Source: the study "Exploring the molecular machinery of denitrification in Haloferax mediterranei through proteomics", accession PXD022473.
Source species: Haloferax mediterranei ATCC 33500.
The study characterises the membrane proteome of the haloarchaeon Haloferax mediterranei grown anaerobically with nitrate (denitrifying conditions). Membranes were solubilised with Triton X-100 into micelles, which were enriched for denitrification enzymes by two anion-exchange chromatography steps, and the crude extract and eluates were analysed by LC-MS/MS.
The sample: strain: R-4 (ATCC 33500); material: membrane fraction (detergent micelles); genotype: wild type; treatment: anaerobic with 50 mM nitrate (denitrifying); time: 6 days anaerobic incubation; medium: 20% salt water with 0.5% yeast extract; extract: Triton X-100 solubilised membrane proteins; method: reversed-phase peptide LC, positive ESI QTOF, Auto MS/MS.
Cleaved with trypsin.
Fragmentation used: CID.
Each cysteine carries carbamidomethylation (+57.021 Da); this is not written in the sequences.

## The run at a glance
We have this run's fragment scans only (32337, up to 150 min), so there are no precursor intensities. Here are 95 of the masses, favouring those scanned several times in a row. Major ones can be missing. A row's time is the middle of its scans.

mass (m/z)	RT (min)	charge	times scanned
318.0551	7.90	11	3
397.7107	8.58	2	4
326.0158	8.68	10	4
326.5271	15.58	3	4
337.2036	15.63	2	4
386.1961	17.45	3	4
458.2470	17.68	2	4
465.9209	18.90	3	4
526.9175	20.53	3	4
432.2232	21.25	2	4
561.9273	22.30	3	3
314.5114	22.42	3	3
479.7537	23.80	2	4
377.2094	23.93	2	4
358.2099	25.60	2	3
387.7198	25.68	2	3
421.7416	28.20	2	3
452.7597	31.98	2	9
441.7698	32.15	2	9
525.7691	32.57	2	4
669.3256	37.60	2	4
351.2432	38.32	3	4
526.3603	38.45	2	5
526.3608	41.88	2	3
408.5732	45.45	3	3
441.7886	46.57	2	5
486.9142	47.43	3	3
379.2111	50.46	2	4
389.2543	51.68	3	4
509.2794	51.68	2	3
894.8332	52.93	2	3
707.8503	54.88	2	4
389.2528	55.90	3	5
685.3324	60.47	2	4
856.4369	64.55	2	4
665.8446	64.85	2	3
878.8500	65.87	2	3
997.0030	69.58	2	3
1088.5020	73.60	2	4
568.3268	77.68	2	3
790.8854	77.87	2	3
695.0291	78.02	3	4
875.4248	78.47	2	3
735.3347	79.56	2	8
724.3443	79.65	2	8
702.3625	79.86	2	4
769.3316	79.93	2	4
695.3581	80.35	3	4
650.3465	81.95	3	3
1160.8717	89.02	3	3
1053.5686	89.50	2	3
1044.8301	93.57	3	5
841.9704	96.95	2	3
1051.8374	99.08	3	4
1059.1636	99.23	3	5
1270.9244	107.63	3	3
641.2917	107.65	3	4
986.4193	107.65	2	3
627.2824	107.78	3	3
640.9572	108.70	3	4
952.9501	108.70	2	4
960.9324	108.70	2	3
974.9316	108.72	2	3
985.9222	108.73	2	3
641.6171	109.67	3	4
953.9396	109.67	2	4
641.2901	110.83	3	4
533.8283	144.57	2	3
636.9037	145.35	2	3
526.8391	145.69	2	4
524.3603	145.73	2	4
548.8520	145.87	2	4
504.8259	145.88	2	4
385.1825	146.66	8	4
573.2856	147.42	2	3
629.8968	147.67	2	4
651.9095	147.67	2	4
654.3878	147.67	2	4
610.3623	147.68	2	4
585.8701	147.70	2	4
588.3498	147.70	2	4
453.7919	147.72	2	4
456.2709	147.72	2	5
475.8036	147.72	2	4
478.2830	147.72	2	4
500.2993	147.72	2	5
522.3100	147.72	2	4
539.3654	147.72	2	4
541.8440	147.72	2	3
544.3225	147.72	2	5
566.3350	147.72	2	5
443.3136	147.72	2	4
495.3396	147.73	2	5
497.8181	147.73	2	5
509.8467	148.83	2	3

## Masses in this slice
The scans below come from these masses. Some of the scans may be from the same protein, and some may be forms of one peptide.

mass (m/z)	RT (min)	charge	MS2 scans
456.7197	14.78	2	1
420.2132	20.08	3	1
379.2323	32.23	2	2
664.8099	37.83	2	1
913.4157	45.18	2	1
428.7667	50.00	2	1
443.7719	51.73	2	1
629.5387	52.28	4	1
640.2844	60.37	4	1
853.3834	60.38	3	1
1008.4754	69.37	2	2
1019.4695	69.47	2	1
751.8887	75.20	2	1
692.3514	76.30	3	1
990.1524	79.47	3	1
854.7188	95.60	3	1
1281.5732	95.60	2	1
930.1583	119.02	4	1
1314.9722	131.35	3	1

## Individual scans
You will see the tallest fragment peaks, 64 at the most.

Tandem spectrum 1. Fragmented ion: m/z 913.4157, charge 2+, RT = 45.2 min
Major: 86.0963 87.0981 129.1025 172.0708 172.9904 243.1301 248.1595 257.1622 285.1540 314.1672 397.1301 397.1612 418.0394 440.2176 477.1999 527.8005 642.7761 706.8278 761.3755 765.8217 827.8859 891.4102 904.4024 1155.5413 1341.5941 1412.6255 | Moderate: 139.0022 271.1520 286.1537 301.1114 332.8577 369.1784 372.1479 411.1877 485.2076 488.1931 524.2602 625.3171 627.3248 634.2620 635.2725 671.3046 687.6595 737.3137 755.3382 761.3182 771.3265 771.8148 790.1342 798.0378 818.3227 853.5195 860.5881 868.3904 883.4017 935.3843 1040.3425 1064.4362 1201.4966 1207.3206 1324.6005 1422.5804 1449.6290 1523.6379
Annotation: 248.1595 -> y2 +TK | 625.3171 -> y5 +TFE | 891.4102 -> y7 +EH | 1155.5413 -> y9 +TY | 1341.5941 -> y11 +GE | 1412.6255 -> y12 +A | 706.8278 -> y12++ | 771.3265 -> y13++ +E | 827.8859 -> y14++ +L | 172.0708 -> b2 +GN | 285.1540 -> b3 +L | 671.3046 -> b7 | 1064.4362 -> b10 +TYE | 1201.4966 -> b11 +H | 1449.6290 -> b13 +TF | 129.1025 -> y1-H2O | 1523.6379 -> y13-H2O | 642.7761 -> b12-H2O++ | 257.1622 -> a3 | 904.4024 -> parent-H2O++ | 314.1672 -> internal-LEA | 86.0963 -> immonium L/I
Suggested sequence: GNLEAGETYEHTFETK 99%

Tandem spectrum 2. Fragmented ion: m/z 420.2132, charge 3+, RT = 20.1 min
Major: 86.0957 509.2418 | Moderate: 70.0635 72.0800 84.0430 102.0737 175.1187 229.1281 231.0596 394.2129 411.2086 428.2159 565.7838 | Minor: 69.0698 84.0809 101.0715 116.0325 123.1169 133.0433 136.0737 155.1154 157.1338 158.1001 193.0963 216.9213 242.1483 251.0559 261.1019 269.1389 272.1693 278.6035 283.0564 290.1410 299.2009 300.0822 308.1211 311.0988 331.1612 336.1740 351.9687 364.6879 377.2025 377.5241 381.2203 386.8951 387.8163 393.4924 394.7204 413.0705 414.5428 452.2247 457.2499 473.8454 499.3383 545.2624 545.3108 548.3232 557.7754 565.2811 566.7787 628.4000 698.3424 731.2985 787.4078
Annotation: no assignments
Suggested sequence: none found

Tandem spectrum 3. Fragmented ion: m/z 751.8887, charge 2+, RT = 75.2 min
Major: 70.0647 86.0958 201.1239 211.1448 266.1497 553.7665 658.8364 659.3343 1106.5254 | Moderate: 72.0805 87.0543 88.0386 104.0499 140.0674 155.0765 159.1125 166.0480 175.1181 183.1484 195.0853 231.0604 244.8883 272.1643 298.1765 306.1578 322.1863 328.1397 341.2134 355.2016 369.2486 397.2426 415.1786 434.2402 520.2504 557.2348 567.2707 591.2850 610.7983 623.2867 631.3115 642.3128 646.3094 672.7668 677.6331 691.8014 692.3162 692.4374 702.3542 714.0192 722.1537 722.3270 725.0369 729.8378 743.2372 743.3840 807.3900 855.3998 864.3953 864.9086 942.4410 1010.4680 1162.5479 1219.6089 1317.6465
Annotation: 175.1181 -> y1 +R | 1106.5254 -> y10 | 553.7665 -> y10++ | 1219.6089 -> y11 +L | 658.8364 -> y12++ +P | 702.3542 -> y13++ +S | 397.2426 -> b4 | 266.1497 -> b3-H2O | 159.1125 -> a2 | 369.2486 -> a4 | 298.1765 -> internal-SPL | 70.0647 -> immonium P | 72.0805 -> immonium V | 86.0958 -> immonium L/I | 88.0386 -> immonium D | 659.3343 -> y12++ M+1
Suggested sequence: VSPLPGLTDGYMPR 90%

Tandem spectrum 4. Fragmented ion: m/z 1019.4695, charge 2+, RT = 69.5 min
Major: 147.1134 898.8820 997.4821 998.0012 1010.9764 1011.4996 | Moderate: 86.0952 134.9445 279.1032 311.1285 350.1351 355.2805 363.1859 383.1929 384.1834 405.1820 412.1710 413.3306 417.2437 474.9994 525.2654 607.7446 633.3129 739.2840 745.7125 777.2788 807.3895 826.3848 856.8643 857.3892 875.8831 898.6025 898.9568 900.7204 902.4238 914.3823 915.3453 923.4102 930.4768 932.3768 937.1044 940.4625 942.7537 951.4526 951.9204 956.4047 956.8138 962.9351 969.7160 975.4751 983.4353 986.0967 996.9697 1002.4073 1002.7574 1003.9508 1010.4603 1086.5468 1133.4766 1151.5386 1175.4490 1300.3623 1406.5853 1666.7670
Annotation: 147.1134 -> y1 +K | 417.2437 -> y4 +QAA | 633.3129 -> y6 +SE | 856.8643 -> y17++ | 914.3823 -> y18++ +D | 962.9351 -> y19++ +P | 383.1929 -> b4 | 525.2654 -> b6 +AA | 956.4047 -> y9-H2O | 1010.4603 -> parent-H2O++ | 86.0952 -> immonium L/I
Suggested sequence: IPDGAAYFATGGFDSEQAAK and a sodium ion in place of a proton (+21.982 Da), position not fixed by the fragments 40% / none of these 60%

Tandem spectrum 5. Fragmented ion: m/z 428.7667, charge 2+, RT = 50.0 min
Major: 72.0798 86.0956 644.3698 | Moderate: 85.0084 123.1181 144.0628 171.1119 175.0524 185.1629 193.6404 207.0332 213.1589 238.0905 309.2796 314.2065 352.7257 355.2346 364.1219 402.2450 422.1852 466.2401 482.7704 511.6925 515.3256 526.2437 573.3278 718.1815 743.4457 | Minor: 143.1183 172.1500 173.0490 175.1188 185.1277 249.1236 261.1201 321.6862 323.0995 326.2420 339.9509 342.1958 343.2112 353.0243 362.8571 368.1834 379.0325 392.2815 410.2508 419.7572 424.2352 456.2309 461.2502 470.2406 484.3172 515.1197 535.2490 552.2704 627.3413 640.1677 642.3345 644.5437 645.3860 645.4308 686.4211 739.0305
Annotation: 175.1188 -> y1 +R | 402.2450 -> y3 +LN | 515.3256 -> y4 +L | 644.3698 -> y5 +E | 743.4457 -> y6 +V | 213.1589 -> b2 +LV | 342.1958 -> b3 +E | 627.3413 -> y5-NH3 | 185.1629 -> a2 | 314.2065 -> a3 | 419.7572 -> parent-H2O++ | 72.0798 -> immonium V | 86.0956 -> immonium L/I
Suggested sequence: LVELLNR 95%

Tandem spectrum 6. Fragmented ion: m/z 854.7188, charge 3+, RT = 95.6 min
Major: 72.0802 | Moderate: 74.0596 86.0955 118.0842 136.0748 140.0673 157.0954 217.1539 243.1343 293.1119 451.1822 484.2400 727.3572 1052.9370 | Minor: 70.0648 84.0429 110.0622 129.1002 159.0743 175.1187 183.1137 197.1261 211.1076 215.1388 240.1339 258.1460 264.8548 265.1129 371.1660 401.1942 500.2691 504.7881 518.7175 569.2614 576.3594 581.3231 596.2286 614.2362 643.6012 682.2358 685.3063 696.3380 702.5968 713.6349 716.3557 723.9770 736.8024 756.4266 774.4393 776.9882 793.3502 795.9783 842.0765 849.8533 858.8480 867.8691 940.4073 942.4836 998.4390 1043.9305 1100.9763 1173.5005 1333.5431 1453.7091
Annotation: 118.0842 -> y1 +V | 217.1539 -> y2 +V | 159.0743 -> b2 +GT | 451.1822 -> b4 +YE | 614.2362 -> b5 +Y | 1173.5005 -> b20++ | 596.2286 -> b5-H2O | 1043.9305 -> b18-NH3++ | 70.0648 -> immonium P | 72.0802 -> immonium V | 74.0596 -> immonium T | 84.0429 -> immonium E-H2O | 86.0955 -> immonium L/I | 136.0748 -> immonium Y
Suggested sequence: GTYEYYCIPHEMNGMVGTIEVV 60% / none of these 40%

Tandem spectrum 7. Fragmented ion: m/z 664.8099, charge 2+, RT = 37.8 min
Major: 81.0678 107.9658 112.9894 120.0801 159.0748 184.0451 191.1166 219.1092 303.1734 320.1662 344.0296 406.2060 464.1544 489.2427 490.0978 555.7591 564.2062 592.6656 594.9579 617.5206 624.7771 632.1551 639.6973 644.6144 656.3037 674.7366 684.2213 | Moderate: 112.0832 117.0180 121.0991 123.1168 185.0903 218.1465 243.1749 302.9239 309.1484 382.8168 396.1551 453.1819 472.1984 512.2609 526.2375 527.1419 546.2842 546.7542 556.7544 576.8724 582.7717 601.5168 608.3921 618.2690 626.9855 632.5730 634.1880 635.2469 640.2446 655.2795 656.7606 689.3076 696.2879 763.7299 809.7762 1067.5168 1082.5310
Annotation: no assignments
Suggested sequence: no peptide assigned

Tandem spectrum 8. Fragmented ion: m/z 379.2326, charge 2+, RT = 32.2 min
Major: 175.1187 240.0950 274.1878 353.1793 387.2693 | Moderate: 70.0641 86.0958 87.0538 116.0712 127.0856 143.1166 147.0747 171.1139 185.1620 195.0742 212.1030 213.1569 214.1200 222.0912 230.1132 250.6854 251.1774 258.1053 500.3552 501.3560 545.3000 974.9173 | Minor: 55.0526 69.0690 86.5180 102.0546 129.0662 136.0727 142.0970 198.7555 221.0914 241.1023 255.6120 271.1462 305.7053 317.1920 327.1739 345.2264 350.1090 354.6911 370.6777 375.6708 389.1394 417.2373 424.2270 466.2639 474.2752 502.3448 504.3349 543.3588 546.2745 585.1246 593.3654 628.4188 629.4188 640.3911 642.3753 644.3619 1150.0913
Annotation: 175.1187 -> y1 +R | 274.1878 -> y2 +V | 474.2752 -> y4 +AE | 545.3000 -> y5 +A | 644.3619 -> y6 +V | 213.1569 -> b2 +LV | 466.2639 -> b5-H2O | 185.1620 -> a2 | 86.0958 -> immonium L/I | 102.0546 -> immonium E
Suggested sequence: LVAAEVR 70% / none of these 30%

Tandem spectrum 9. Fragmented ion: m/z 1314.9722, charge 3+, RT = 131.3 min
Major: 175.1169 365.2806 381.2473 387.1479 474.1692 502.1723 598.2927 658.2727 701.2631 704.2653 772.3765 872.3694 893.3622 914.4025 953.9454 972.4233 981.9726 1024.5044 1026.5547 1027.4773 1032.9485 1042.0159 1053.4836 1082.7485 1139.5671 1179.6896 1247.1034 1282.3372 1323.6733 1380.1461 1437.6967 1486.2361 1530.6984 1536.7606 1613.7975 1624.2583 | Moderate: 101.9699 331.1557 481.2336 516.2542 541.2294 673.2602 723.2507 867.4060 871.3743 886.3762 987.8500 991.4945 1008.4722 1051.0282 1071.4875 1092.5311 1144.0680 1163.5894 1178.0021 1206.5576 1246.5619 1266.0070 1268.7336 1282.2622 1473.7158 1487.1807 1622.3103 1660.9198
Annotation: no assignments
Suggested sequence: unknown

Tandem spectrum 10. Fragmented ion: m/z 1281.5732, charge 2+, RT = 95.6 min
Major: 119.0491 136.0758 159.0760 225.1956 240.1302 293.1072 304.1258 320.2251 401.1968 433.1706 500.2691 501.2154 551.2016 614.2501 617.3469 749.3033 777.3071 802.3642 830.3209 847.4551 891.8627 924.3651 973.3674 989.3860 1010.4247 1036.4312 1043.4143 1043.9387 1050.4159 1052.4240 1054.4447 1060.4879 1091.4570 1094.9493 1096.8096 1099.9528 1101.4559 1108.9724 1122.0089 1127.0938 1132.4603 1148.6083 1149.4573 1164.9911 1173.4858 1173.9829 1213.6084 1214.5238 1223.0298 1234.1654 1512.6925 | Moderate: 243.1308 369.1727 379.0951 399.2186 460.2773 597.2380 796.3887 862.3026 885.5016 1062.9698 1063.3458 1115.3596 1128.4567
Annotation: 617.3469 -> y6 | 847.4551 -> y8 +MV | 1512.6925 -> y14 | 159.0760 -> b2 +GT | 614.2501 -> b5 +YEY | 777.3071 -> b6 +Y | 1050.4159 -> b8 +CI | 1052.4240 -> b18++ | 1108.9724 -> b19++ +I | 1173.4858 -> b20++ +E | 1223.0298 -> b21++ +V | 304.1258 -> b3-H2O | 433.1706 -> b4-H2O | 1043.4143 -> b18-H2O++ | 1099.9528 -> b19-H2O++ | 1164.9911 -> b20-NH3++ | 1214.5238 -> b21-NH3++ | 136.0758 -> immonium Y | 1173.9829 -> b20++ M+1
Suggested sequence: GTYEYYCIPHEMNGMVGTIEVV 90%

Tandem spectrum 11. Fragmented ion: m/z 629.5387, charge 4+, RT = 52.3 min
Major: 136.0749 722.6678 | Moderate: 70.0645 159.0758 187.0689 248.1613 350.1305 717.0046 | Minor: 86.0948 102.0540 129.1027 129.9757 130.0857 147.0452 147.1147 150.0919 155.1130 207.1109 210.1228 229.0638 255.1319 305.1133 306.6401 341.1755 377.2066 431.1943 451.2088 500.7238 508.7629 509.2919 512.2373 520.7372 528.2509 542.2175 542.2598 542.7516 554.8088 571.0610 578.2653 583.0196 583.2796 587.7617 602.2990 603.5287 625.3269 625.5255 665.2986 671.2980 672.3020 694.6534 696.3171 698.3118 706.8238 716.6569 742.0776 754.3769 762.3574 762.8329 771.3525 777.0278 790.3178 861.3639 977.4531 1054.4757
Against scan 1, the neutral mass is about 689.31 Da heavier. The peaks in common include that scan's y2, y5 and y12++. Shifted by that mass: that scan's b2 to 861.3639 (b8 here).
Annotation: 147.1147 -> y1 +K | 248.1613 -> y2 +T | 377.2066 -> y3 +E | 625.3269 -> y5 +TF | 1054.4757 -> y8 +YEH | 578.2653 -> y9++ +T | 671.2980 -> y11++ +GE | 706.8238 -> y12++ +A | 771.3525 -> y13++ +E | 977.4531 -> y17++ | 722.6678 -> y19+++ +PD | 777.0278 -> y20+++ +Y | 583.0196 -> y20++++ | 187.0689 -> b2 +DA | 350.1305 -> b3 +Y | 861.3639 -> b8 | 431.1943 -> b8++ | 587.7617 -> b11++ +LEA | 129.1027 -> y1-H2O | 130.0857 -> y1-NH3 | 698.3118 -> y12-NH3++ | 762.8329 -> y13-NH3++ | 672.3020 -> b6-H2O | 159.0758 -> a2 | 70.0645 -> immonium P | 86.0948 -> immonium L/I | 102.0540 -> immonium E | 136.0749 -> immonium Y
Suggested sequence: DAYPDKGNLEAGETYEHTFETK 99%

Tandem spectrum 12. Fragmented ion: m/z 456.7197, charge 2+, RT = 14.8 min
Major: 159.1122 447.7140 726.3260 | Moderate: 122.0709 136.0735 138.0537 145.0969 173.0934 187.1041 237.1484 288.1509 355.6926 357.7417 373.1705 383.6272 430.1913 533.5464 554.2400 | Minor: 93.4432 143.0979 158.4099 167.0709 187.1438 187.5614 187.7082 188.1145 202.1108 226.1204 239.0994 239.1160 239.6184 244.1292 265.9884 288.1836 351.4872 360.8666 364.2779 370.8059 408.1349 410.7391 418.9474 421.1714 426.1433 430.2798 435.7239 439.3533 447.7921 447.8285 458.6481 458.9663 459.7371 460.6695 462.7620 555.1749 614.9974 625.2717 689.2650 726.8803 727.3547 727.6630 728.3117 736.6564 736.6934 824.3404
Annotation: no assignments
Suggested sequence: no peptide assigned

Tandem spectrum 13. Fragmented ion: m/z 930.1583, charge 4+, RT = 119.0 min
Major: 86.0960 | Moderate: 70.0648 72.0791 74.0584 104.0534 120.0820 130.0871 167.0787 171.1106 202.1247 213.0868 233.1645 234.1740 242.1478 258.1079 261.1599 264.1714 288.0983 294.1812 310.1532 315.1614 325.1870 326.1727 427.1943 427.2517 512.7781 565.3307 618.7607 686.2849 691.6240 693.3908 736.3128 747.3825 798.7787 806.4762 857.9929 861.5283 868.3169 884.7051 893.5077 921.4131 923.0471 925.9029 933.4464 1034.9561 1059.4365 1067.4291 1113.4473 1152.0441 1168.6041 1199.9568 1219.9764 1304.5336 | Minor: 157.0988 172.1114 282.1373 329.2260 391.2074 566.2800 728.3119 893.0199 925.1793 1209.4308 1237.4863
Annotation: no assignments
Suggested sequence: unassigned

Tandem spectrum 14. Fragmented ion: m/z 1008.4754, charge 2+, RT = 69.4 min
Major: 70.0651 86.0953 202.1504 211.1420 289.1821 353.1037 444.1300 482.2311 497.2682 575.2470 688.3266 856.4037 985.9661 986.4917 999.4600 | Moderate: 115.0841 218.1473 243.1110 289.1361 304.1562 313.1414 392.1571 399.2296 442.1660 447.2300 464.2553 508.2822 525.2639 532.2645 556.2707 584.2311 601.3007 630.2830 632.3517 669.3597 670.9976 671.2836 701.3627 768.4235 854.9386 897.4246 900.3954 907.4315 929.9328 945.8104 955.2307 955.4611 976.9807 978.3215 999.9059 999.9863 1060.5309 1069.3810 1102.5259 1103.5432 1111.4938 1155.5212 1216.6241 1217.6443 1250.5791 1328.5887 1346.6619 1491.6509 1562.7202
Annotation: 218.1473 -> y2 +AK | 289.1821 -> y3 +A | 1328.5887 -> y13 | 1491.6509 -> y14 +Y | 1562.7202 -> y15 +A | 211.1420 -> b2 +IP | 525.2639 -> b6 | 688.3266 -> b7 +Y | 399.2296 -> y4-H2O | 1250.5791 -> b13-H2O | 497.2682 -> a6 | 999.4600 -> parent-H2O++ | 70.0651 -> immonium P | 86.0953 -> immonium L/I
Suggested sequence: IPDGAAYFATGGFDSEQAAK 90%

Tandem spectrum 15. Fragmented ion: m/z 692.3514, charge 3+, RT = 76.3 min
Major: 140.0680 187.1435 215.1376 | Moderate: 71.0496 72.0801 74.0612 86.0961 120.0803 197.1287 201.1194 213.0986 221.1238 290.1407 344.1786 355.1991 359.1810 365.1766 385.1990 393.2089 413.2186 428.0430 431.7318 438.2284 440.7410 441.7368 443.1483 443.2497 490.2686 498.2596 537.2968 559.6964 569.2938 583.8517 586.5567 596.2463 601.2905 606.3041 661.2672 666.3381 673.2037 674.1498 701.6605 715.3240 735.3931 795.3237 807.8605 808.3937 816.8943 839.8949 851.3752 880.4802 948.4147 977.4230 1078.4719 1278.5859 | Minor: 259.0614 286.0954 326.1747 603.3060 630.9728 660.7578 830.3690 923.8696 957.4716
Annotation: 213.0986 -> y2 +GH | 413.2186 -> y4 +SI | 601.2905 -> y6 +TS | 715.3240 -> y7 +N | 830.3690 -> y8 +D | 977.4230 -> y9 +F | 1078.4719 -> y10 +T | 1278.5859 -> y12 +TV | 816.8943 -> y16++ | 215.1376 -> b2 +TI | 344.1786 -> b3 +E | 443.2497 -> b4 +V | 808.3937 -> y16-NH3++ | 197.1287 -> b2-H2O | 326.1747 -> b3-H2O | 880.4802 -> b9-H2O | 74.0612 -> a1 | 187.1435 -> a2 | 72.0801 -> immonium V | 86.0961 -> immonium L/I | 120.0803 -> immonium F
Suggested sequence: TIEVPVGTTVTFDNTSSIGH 99%

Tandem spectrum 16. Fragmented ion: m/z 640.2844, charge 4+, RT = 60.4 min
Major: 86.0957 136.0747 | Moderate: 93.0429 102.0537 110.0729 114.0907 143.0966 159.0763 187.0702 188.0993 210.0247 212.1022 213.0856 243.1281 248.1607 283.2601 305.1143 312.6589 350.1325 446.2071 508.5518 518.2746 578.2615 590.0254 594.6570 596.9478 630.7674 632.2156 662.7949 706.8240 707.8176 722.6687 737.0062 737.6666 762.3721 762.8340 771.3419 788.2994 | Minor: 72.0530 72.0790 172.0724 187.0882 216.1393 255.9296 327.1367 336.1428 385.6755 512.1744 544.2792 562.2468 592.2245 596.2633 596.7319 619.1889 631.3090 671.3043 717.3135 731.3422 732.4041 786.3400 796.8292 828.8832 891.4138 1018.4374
Annotation: 248.1607 -> y2 +TK | 762.3721 -> y6 | 891.4138 -> y7 +E | 446.2071 -> y7++ | 578.2615 -> y9++ +TY | 671.3043 -> y11++ +GE | 706.8240 -> y12++ +A | 771.3419 -> y13++ +E | 737.0062 -> y19+++ | 187.0702 -> b2 +DA | 350.1325 -> b3 +Y | 662.7949 -> y11-NH3++ | 762.8340 -> y13-NH3++ | 159.0763 -> a2 | 172.0724 -> internal-GN | 213.0856 -> internal-PD | 86.0957 -> immonium L/I | 102.0537 -> immonium E | 110.0729 -> immonium H | 136.0747 -> immonium Y
Suggested sequence: DAYPDK[Carbamyl]GNLEAGETYEHTFETK 40% / none of these 60%

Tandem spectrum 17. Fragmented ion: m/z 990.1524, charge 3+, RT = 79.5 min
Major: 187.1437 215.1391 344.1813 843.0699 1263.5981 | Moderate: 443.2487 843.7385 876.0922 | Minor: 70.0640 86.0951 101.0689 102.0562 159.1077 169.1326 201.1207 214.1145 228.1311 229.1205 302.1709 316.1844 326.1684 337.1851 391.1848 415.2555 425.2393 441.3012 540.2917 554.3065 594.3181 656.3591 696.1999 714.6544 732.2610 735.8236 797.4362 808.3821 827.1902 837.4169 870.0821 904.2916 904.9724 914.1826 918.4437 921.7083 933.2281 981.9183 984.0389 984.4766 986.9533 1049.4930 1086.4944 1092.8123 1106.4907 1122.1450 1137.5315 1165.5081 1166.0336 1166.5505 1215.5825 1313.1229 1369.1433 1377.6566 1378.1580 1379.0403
Compared with scan 15, the neutral mass is about 893.40 Da heavier. Recurring here: that scan's b2, b3 and b4. Moved by the same mass, divided by the ion's charge: that scan's y2 to 1106.4907 (y10 here), y16++ to 1263.5981 (y24++ here).
Annotation: 391.1848 -> y3 +EDK | 1049.4930 -> y9 | 1106.4907 -> y10 +G | 1086.4944 -> y20++ | 1263.5981 -> y24++ | 1313.1229 -> y25++ +V | 1377.6566 -> y26++ +E | 215.1391 -> b2 +TI | 344.1813 -> b3 +E | 443.2487 -> b4 +V | 797.4362 -> b8 | 808.3821 -> y7-NH3 | 1369.1433 -> y26-NH3++ | 326.1684 -> b3-H2O | 425.2393 -> b4-H2O | 187.1437 -> a2 | 316.1844 -> a3 | 415.2555 -> a4 | 984.4766 -> parent-NH3+++ | 201.1207 -> internal-TV | 302.1709 -> internal-TTV | 70.0640 -> immonium P | 86.0951 -> immonium L/I | 102.0562 -> immonium E | 1378.1580 -> y26++ M+1
Suggested sequence: TIEVPVGTTVTFDNTSSIGHSVTAYEDK 90%

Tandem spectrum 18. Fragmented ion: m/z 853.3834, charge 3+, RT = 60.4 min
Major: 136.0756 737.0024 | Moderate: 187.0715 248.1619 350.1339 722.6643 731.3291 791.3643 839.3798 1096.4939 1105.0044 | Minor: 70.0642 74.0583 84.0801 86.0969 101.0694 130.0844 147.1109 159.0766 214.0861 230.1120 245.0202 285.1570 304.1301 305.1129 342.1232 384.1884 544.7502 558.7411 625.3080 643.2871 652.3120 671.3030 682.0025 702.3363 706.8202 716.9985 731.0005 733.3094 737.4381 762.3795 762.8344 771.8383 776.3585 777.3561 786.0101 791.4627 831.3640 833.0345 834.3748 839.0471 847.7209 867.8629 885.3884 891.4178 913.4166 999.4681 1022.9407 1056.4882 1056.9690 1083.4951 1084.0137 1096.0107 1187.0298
Against scan 11, the neutral mass is about 43.00 Da heavier. The peaks in common include that scan's b2, b3, y1, y2, y11++ and y12++. Moved by the same mass, divided by the ion's charge: that scan's y19+++ to 737.0024, y20+++ to 791.3643.
Annotation: 147.1109 -> y1 +K | 248.1619 -> y2 +T | 625.3080 -> y5 +TFE | 762.3795 -> y6 +H | 891.4178 -> y7 +E | 671.3030 -> y11++ | 706.8202 -> y12++ +A | 913.4166 -> y16++ | 1056.4882 -> y18++ +DK[Carbamyl] | 1105.0044 -> y19++ +P | 737.0024 -> y19+++ | 791.3643 -> y20+++ +Y | 187.0715 -> b2 +DA | 350.1339 -> b3 +Y | 733.3094 -> b6 +PDK[Carbamyl] | 834.3748 -> b15++ | 130.0844 -> y1-NH3 | 762.8344 -> y13-NH3++ | 1096.0107 -> y19-H2O++ | 1096.4939 -> y19-NH3++ | 999.4681 -> b9-H2O | 159.0766 -> a2 | 847.7209 -> parent-NH3+++ | 285.1570 -> internal-GNL | 384.1884 -> internal-PDK[Carbamyl] | 70.0642 -> immonium P | 84.0801 -> immonium K-NH3 | 86.0969 -> immonium L/I | 136.0756 -> immonium Y
Suggested sequence: DAYPDK[Carbamyl]GNLEAGETYEHTFETK 90%

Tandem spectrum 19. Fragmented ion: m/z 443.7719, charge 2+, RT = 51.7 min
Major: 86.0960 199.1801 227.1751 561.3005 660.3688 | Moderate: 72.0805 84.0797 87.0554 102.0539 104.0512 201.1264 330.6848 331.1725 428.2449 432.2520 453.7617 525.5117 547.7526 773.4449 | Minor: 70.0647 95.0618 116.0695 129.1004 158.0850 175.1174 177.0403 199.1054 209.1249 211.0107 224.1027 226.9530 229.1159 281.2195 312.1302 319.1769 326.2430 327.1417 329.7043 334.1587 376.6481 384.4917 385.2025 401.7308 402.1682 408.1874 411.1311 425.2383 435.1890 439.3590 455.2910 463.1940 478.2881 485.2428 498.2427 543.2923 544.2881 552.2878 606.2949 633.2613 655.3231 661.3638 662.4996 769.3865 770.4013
Annotation: 175.1174 -> y1 +R | 319.1769 -> y3 +GS | 432.2520 -> y4 +I | 561.3005 -> y5 +E | 660.3688 -> y6 +V | 330.6848 -> y6++ | 773.4449 -> y7 +L | 227.1751 -> b2 +LL | 326.2430 -> b3 +V | 455.2910 -> b4 +E | 543.2923 -> y5-H2O | 199.1801 -> a2 | 229.1159 -> internal-VE | 72.0805 -> immonium V | 86.0960 -> immonium L/I | 102.0539 -> immonium E
Suggested sequence: LLVEIGSR 99%

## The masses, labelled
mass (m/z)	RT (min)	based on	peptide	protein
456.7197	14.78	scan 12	no label	-
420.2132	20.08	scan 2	no label	-
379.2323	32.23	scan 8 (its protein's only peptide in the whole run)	LVAAEVR (uncertain)	Uncharacterized protein (I3R5V2), if the peptide is right (rests on one peptide)
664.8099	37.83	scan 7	no label	-
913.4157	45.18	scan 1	GNLEAGETYEHTFETK	pcy
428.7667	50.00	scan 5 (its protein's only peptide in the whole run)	LVELLNR	oye (rests on one peptide)
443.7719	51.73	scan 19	LLVEIGSR	Uncharacterized protein (I3R9M1)
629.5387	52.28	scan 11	DAYPDKGNLEAGETYEHTFETK	pcy
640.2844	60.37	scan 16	DAYPDK[Carbamyl]GNLEAGETYEHTFETK (only a guess)	pcy, if the peptide is right
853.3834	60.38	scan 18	DAYPDK[Carbamyl]GNLEAGETYEHTFETK	pcy
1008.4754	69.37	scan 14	IPDGAAYFATGGFDSEQAAK	pcy
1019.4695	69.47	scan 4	IPDGAAYFATGGFDSEQAAK with a sodium ion in place of a proton (+21.982 Da); the site is not settled (only a guess)	pcy, if the peptide is right
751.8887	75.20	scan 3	VSPLPGLTDGYMPR	Uncharacterized protein (I3R9M1)
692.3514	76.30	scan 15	TIEVPVGTTVTFDNTSSIGH	pcy
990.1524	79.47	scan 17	TIEVPVGTTVTFDNTSSIGHSVTAYEDK	pcy
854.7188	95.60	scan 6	GTYEYYCIPHEMNGMVGTIEVV (uncertain)	pcy, if the peptide is right
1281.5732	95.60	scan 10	GTYEYYCIPHEMNGMVGTIEVV	pcy
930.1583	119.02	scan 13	no label	-
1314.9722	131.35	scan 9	no label	-

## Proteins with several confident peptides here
- Scans 1, 10, 11, 14, 15, 17 and 18: 6 peptides of Copper-binding plastocyanin like protein (pcy, I3R9L7). These scans cover residues 82-173 of its 173 residues. Scans 4, 6 and 16 may belong here too.
- Scans 3 and 19: 2 peptides of Uncharacterized protein (HFX_5096, I3R9M1). These scans cover residues 172-185 and 398-405 of its 408 residues.